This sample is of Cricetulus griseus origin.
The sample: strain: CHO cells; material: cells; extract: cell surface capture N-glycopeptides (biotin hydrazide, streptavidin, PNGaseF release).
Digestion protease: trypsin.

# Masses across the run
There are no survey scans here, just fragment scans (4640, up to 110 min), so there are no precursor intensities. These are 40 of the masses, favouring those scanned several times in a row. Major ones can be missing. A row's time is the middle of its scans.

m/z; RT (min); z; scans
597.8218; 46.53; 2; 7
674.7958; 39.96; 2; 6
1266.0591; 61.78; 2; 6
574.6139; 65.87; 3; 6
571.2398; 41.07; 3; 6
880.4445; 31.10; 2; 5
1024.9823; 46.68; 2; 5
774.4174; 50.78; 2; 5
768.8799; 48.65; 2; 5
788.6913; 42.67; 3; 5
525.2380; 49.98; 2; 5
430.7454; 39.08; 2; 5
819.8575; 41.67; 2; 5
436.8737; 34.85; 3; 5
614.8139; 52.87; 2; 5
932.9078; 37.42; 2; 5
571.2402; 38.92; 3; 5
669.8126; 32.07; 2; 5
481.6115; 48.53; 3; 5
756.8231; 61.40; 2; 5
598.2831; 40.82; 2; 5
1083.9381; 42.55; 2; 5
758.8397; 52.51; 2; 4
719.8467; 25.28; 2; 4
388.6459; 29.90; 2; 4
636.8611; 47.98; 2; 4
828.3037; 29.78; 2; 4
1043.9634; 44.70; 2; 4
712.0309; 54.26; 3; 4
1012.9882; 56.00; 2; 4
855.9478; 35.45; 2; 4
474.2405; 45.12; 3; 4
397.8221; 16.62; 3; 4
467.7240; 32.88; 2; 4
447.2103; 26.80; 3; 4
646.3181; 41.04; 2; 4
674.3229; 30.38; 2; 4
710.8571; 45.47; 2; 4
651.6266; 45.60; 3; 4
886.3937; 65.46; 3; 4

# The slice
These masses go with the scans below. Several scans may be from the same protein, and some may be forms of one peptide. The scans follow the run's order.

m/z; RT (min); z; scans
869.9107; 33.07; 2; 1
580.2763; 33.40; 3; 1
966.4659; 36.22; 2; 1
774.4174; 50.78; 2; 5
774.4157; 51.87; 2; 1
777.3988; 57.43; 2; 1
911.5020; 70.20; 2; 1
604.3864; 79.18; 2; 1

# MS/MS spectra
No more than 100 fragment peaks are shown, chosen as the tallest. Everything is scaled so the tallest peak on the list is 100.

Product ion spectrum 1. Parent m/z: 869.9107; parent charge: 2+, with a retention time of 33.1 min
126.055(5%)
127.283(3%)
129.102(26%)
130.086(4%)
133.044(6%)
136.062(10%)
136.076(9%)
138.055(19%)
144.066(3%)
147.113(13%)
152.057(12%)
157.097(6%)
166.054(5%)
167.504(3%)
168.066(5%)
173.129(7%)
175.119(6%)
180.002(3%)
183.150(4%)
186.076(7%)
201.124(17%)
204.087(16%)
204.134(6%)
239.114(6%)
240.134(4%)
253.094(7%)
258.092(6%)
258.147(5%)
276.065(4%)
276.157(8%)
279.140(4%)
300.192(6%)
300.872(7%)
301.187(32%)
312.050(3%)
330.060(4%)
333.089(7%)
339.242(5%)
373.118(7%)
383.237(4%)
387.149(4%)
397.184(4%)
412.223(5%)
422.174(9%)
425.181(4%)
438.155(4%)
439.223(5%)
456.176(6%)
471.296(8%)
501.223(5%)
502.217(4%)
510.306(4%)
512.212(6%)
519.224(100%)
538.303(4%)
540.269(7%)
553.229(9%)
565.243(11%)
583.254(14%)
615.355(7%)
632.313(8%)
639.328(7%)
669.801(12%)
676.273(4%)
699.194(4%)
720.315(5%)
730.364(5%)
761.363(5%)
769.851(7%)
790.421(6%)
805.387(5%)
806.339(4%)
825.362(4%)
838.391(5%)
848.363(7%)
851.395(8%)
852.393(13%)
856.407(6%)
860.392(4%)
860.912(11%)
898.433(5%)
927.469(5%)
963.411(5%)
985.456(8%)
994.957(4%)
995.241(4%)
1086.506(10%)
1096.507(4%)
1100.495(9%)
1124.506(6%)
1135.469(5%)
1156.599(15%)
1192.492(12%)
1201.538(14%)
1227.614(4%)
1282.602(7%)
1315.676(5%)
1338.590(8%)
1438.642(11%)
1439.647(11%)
Top hit: TAN(+0.98)HSAPSLEN(+0.98)SVQPGK [probable]
From: Glutathione hydrolase (Ggt7, A0A8C2M7G6)
Identified fragments:
- y1, 147.113
- y2, 204.134
- y3, 301.187
- y6, 615.355
- y7, 730.364
- y11, 1156.599
- y12, 1227.614
- b4, 425.181
- b5, 512.212
- b6, 583.254
- b11, 1124.506
- b14, 1438.642
- y1-H2O, 129.102
- y1-NH3, 130.086
- y4-NH3, 412.223
- b6-H2O, 565.243
- a4, 397.184
- parent-H2O^2, 860.912
- b14+i, 1439.647

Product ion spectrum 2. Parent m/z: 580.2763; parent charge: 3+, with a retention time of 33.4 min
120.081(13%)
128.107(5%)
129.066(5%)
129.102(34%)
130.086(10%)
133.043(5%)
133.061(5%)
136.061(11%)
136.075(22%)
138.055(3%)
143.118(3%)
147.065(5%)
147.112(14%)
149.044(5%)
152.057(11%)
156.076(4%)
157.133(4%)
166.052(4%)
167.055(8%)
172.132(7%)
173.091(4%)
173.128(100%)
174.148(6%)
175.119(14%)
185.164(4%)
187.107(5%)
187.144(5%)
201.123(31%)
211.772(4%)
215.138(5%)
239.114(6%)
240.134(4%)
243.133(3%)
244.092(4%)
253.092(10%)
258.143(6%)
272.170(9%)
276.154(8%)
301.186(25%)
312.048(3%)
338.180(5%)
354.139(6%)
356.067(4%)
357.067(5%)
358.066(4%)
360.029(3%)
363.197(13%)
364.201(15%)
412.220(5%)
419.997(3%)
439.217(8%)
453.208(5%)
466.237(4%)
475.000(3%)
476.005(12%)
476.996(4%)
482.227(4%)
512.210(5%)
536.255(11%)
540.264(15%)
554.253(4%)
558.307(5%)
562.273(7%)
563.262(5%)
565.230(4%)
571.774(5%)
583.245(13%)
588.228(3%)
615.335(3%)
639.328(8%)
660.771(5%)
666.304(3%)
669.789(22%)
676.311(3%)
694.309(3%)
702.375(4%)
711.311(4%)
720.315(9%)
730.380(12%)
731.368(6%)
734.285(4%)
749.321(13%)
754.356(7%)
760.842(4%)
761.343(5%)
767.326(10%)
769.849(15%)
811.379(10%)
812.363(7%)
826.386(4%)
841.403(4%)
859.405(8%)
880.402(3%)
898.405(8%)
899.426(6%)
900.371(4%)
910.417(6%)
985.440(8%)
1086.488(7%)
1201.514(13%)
Same neutral mass as scan 1, at another charge and at about the same time. Shared peaks include scan 1's b5, b6, y1, y3 and y7.
Top hit: TAN(+0.98)HSAPSLEN(+0.98)SVQPGK [probable]
From: Glutathione hydrolase (Ggt7, A0A8C2M7G6)
Identified fragments:
- y1, 147.112
- y3, 301.186
- y6, 615.335
- y7, 730.380
- y8, 859.405
- b2, 173.091
- b5, 512.210
- b6, 583.245
- b8, 767.326
- b9, 880.402
- y1-H2O, 129.102
- y1-NH3, 130.086
- y2-NH3, 187.107
- y4-NH3, 412.220
- y8-H2O, 841.403
- b6-H2O, 565.230
- b8-H2O, 749.321
- b14-NH3^2, 711.311

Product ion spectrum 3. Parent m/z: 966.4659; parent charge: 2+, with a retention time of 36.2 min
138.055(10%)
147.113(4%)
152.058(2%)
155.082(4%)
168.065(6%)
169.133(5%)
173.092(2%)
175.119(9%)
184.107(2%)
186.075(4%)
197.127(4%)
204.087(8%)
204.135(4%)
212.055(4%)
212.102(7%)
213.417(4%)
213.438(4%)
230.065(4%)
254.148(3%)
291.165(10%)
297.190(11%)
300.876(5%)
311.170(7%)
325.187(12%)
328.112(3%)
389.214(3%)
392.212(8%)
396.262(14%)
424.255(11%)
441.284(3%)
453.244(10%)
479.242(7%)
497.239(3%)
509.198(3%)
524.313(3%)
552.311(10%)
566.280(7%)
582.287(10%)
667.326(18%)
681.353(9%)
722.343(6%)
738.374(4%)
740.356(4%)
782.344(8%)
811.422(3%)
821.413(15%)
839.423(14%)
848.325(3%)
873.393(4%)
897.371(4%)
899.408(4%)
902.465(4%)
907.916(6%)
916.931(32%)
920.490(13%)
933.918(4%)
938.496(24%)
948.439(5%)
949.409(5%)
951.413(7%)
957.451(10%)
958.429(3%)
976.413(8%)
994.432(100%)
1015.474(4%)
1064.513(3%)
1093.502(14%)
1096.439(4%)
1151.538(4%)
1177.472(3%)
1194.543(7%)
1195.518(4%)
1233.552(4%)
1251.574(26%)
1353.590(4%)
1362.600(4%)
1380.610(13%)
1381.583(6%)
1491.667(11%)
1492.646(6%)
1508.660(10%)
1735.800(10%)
Top hit: VPGGIQEGTVPDN(+0.98)TSSTSGK [confident]
From: Tumor necrosis factor receptor superfamily member 21 (Tnfrsf21, A0A9J7EUI4)
Identified fragments:
- y1, 147.113
- y2, 204.135
- y3, 291.165
- y4, 392.212
- y5, 479.242
- y6, 566.280
- y7, 667.326
- y8, 782.344
- y9, 897.371
- y10, 994.432
- y11, 1093.502
- y12, 1194.543
- y13, 1251.574
- y14, 1380.610
- y15, 1508.660
- y18, 1735.800
- y19^2, 916.931
- b2, 197.127
- b3, 254.148
- b4, 311.170
- b5, 424.255
- b6, 552.311
- b7, 681.353
- b8, 738.374
- b9, 839.423
- b10, 938.496
- y10-H2O, 976.413
- y13-H2O, 1233.552
- y14-H2O, 1362.600
- y15-NH3, 1491.667
- y19-H2O^2, 907.916
- b9-H2O, 821.413
- b10-H2O, 920.490
- a2, 169.133
- a5, 396.262
- parent-H2O^2, 957.451
- int PG, 155.082
- int PGG, 212.102
- int PGGI, 325.187
- int PDN(+0.98), 328.112
- int PGGIQ, 453.244
- int PGGIQE, 582.287

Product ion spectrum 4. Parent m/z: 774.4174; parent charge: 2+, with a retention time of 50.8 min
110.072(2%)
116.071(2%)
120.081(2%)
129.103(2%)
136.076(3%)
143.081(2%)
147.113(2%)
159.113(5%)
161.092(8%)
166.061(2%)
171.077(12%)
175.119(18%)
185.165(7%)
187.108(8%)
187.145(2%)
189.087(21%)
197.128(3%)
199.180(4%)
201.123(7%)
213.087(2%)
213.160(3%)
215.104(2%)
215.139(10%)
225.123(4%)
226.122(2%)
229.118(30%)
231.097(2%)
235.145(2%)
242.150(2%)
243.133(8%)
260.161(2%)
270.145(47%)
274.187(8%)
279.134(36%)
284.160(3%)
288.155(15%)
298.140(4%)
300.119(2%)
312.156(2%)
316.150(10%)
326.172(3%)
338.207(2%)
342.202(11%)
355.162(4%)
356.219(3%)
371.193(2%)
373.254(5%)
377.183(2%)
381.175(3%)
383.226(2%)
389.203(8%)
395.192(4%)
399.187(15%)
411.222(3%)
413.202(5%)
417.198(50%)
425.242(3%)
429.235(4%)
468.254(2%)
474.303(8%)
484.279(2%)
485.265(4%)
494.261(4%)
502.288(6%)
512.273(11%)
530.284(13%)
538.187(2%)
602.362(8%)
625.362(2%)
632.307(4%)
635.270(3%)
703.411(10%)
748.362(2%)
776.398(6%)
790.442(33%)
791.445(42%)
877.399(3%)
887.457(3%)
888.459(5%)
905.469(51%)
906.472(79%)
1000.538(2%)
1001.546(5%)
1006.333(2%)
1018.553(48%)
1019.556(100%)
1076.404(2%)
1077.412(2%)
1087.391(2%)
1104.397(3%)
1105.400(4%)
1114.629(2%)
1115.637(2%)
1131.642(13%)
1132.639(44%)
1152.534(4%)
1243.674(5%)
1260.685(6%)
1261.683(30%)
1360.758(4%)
Top hit: TSVEIIN(+0.98)STQTVVR [confident]
From: Zinc transporter 1 isoform X2 (Slc30a1, A0A9J7FZL3)
Identified fragments:
- y1, 175.119
- y2, 274.187
- y3, 373.254
- y4, 474.303
- y5, 602.362
- y6, 703.411
- y7, 790.442
- y8, 905.469
- y9, 1018.553
- y10, 1131.642
- y11, 1260.685
- b2, 189.087
- b3, 288.155
- b4, 417.198
- b5, 530.284
- y8-H2O, 887.457
- y9-H2O, 1000.538
- b2-H2O, 171.077
- b3-H2O, 270.145
- b4-H2O, 399.187
- b5-H2O, 512.273
- b6-H2O, 625.362
- a2, 161.092
- a3, 260.161
- a4, 389.203
- a5, 502.288
- int SV-CO, 159.113
- int SV, 187.108
- int TV, 201.123
- int EI-CO, 215.139
- int EI-H2O, 225.123
- int VE, 229.118
- int EI, 243.133
- int SVE-H2O, 298.140
- int SVE, 316.150
- int EII-H2O, 338.207
- int VEI, 342.202
- int EII, 356.219
- int SVEI, 429.235

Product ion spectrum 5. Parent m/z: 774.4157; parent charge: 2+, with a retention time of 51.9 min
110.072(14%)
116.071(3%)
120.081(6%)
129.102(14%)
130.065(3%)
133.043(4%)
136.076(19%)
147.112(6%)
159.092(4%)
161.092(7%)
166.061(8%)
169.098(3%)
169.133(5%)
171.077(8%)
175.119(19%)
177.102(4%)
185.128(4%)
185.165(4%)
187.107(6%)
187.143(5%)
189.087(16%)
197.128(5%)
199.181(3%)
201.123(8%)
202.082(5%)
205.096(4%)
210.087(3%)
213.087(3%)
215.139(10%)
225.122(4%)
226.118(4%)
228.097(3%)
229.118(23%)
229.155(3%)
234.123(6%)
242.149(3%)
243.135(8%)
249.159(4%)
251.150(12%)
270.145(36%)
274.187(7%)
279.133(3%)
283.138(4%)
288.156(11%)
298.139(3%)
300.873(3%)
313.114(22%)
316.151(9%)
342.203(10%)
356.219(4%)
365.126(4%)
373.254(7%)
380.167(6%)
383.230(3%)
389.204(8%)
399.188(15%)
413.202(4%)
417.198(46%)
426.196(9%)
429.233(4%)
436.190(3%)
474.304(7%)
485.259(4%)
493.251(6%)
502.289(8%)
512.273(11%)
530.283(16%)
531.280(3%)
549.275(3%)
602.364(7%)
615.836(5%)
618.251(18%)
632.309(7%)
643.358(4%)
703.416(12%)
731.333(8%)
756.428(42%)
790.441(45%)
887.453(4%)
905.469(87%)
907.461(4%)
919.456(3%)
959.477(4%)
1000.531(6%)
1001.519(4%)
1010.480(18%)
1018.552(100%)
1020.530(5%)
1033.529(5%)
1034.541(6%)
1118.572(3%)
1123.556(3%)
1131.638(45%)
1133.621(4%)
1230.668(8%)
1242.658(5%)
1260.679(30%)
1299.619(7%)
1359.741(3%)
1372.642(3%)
The same precursor as scan 4. Recurring here: that scan's y4, y5, y6, y7, y8, y9, y10 and y11.
Top hit: TSVEIIN(+0.98)STQTVVR [confident]
From: Zinc transporter 1 isoform X2 (Slc30a1, A0A9J7FZL3)
Identified fragments:
- y1, 175.119
- y2, 274.187
- y3, 373.254
- y4, 474.304
- y5, 602.364
- y6, 703.416
- y7, 790.441
- y8, 905.469
- y9, 1018.552
- y10, 1131.638
- y11, 1260.679
- y12, 1359.741
- b2, 189.087
- b3, 288.156
- b4, 417.198
- b5, 530.283
- b6, 643.358
- y8-H2O, 887.453
- y9-H2O, 1000.531
- y9-NH3, 1001.519
- y11-H2O, 1242.658
- b2-H2O, 171.077
- b3-H2O, 270.145
- b4-H2O, 399.188
- b5-H2O, 512.273
- a2, 161.092
- a4, 389.204
- a5, 502.289
- int SV-H2O, 169.098
- int SV, 187.107
- int TV, 201.123
- int EI-CO, 215.139
- int EI-H2O, 225.122
- int VE, 229.118
- int EI, 243.135
- int SVE-H2O, 298.139
- int SVE, 316.151
- int VEI, 342.203
- int EII, 356.219
- int SVEI, 429.233

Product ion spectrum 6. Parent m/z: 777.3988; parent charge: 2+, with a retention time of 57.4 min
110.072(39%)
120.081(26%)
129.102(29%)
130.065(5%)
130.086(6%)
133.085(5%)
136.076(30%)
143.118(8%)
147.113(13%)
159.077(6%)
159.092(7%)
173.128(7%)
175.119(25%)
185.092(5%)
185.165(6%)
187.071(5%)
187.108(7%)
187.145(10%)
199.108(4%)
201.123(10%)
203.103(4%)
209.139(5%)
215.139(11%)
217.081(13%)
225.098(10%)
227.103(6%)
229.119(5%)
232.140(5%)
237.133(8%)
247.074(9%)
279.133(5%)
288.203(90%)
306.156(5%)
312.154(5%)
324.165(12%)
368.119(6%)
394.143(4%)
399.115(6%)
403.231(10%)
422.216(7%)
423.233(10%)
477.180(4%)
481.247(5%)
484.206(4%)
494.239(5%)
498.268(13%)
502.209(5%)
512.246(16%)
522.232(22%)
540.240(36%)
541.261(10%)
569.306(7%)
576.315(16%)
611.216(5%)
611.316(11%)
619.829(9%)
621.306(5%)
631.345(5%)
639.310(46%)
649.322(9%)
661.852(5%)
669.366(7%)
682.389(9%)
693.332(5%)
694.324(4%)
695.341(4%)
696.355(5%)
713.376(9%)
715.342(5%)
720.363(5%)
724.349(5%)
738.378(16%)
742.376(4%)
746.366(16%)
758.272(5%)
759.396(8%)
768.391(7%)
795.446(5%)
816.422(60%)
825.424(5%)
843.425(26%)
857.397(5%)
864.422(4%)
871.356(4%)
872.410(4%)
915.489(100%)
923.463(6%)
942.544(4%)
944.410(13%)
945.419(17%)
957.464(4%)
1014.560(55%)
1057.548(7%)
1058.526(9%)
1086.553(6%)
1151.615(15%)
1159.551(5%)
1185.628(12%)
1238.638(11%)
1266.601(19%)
Top hit: TN(+0.98)VSHVVGQLDDIR [confident]
From: N-acetylglucosamine-1-phosphotransferase subunits alpha/beta (I79_005832, G3H678)
Identified fragments:
- y1, 175.119
- y2, 288.203
- y3, 403.231
- y5, 631.345
- y6, 759.396
- y7, 816.422
- y8, 915.489
- y9, 1014.560
- y10, 1151.615
- y10^2, 576.315
- y11, 1238.638
- y11^2, 619.829
- y12^2, 669.366
- b2, 217.081
- b5, 540.240
- b6, 639.310
- b7, 738.378
- b9, 923.463
- b12, 1266.601
- y6-NH3, 742.376
- y11-NH3^2, 611.316
- b5-H2O, 522.232
- b6-H2O, 621.306
- b7-H2O, 720.363
- a5, 512.246
- parent-H2O^2, 768.391
- int VS, 187.108
- int LD-CO, 201.123
- int HV-CO, 209.139
- int SH, 225.098
- int LD, 229.119
- int HV, 237.133
- int VSH-H2O, 306.156
- int VSH, 324.165
- int VSHV, 423.233
- Imm-H, 110.072

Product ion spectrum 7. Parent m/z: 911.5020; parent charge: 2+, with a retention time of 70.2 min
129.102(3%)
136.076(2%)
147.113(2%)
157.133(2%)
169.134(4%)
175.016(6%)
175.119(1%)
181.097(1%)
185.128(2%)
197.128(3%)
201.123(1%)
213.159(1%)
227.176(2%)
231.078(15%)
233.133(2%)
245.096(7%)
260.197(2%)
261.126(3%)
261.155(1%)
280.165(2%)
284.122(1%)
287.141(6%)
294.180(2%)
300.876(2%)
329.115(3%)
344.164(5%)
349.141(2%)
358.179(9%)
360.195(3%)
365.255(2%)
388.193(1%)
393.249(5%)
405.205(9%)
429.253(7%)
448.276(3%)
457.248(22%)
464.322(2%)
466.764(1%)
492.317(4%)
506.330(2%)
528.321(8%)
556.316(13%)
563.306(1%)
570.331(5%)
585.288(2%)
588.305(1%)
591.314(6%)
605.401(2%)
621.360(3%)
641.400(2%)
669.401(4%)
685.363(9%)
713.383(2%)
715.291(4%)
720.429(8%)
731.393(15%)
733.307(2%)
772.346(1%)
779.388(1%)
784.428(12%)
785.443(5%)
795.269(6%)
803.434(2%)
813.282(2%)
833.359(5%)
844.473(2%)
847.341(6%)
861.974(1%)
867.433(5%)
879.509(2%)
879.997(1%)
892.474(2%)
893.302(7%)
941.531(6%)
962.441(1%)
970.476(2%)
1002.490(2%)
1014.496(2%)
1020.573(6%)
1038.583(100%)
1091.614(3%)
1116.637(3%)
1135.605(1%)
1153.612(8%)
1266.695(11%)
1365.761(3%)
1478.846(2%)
Top hit: VPM(+15.99)LVLDPPLPAN(+0.98)STLK [confident]
From: N-acetylglucosamine-1-phosphotransferase subunits alpha/beta (I79_005832, G3H678)
Identified fragments:
- y1, 147.113
- y2, 260.197
- y4, 448.276
- y5, 563.306
- y7, 731.393
- y8, 844.473
- y9, 941.531
- y10, 1038.583
- y11, 1153.612
- y12, 1266.695
- y13, 1365.761
- y14, 1478.846
- y16^2, 861.974
- b2, 197.128
- b3, 344.164
- b4, 457.248
- b5, 556.316
- b6, 669.401
- b7, 784.428
- b10, 1091.614
- y1-H2O, 129.102
- y7-H2O, 713.383
- y10-H2O, 1020.573
- y11-H2O, 1135.605
- b3-CH4SO, 280.165
- b4-CH4SO, 393.249
- b5-CH4SO, 492.317
- b6-CH4SO, 605.401
- b7-CH4SO, 720.429
- a2, 169.134
- a4, 429.253
- a5, 528.321
- parent-CH4SO^2, 879.509
- int LV, 213.159
- int M(+15.99)L-CO, 233.133
- int PM(+15.99), 245.096
- int M(+15.99)L, 261.126
- int PAN(+0.98), 284.122
- int PM(+15.99)L, 358.179
- int M(+15.99)LV, 360.195
- int PM(+15.99)LVL, 570.331
- int PAN(+0.98)STL, 585.288
- int PPLPAN(+0.98), 591.314
- int PM(+15.99)LVLD, 685.363

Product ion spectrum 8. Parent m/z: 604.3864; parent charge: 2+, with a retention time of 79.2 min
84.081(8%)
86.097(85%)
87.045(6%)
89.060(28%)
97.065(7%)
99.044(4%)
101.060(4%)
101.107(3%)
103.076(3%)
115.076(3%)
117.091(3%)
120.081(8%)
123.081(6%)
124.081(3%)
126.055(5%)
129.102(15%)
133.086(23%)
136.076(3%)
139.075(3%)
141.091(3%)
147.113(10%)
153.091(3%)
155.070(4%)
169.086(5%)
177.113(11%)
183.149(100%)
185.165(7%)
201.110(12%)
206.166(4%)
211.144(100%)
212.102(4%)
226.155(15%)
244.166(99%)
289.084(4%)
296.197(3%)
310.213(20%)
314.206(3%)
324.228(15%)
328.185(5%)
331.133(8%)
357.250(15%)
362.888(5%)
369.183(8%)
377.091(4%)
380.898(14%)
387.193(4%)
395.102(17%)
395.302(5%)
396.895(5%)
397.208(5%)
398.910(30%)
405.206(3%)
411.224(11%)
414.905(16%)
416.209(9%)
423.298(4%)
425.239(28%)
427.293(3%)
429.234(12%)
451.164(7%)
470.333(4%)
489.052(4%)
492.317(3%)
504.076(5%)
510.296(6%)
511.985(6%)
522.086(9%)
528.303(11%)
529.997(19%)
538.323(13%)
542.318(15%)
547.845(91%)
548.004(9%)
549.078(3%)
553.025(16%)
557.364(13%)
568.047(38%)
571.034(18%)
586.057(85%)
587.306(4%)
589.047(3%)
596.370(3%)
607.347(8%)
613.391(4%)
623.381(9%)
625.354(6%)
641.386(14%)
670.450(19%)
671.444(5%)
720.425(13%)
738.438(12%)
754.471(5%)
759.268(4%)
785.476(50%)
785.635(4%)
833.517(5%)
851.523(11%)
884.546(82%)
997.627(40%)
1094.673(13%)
Top hit: IPLVN(+0.98)ISLLPK [confident]
From: N-acetylglucosamine-1-phosphotransferase subunits alpha/beta (I79_005832, G3H678)
Identified fragments:
- y1, 147.113
- y2, 244.166
- y3, 357.250
- y4, 470.333
- y5, 557.364
- y6, 670.450
- y7, 785.476
- y8, 884.546
- y9, 997.627
- y10, 1094.673
- y10^2, 547.845
- b2, 211.144
- b3, 324.228
- b4, 423.298
- b5, 538.323
- b7, 738.438
- b8, 851.523
- y1-H2O, 129.102
- y2-H2O, 226.155
- b7-H2O, 720.425
- b8-H2O, 833.517
- a2, 183.149
- a4, 395.302
- int ISL-H2O, 296.197
- int PLV, 310.213
- int ISL, 314.206
- int LVN(+0.98), 328.185
- int PLVN(+0.98), 425.239
- int ISLL, 427.293
- int N(+0.98)ISL, 429.234
- int PLVN(+0.98)IS, 625.354
- Imm-K-NH3, 84.081
- Imm-L/I, 86.097
- Imm-K, 101.107

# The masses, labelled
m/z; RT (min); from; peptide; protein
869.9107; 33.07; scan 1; TAN(+0.98)HSAPSLEN(+0.98)SVQPGK; Ggt7
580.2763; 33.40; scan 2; TAN(+0.98)HSAPSLEN(+0.98)SVQPGK; Ggt7
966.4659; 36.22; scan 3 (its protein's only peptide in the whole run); VPGGIQEGTVPDN(+0.98)TSSTSGK; Tnfrsf21 (rests on one peptide)
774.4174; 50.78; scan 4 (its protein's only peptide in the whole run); TSVEIIN(+0.98)STQTVVR; Slc30a1 (rests on one peptide)
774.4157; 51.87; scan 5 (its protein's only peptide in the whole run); TSVEIIN(+0.98)STQTVVR; Slc30a1 (rests on one peptide)
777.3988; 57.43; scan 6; TN(+0.98)VSHVVGQLDDIR; N-acetylglucosamine-1-phosphotransferase subunits alpha/beta (G3H678)
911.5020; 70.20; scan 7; VPM(+15.99)LVLDPPLPAN(+0.98)STLK; N-acetylglucosamine-1-phosphotransferase subunits alpha/beta (G3H678)
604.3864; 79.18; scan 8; IPLVN(+0.98)ISLLPK; N-acetylglucosamine-1-phosphotransferase subunits alpha/beta (G3H678)

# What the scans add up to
- Scans 6, 7 and 8: 3 peptides of N-acetylglucosamine-1-phosphotransferase subunits alpha/beta (I79_005832, G3H678). These scans cover residues 83-99, 597-607 and 973-986 of its 1046 residues.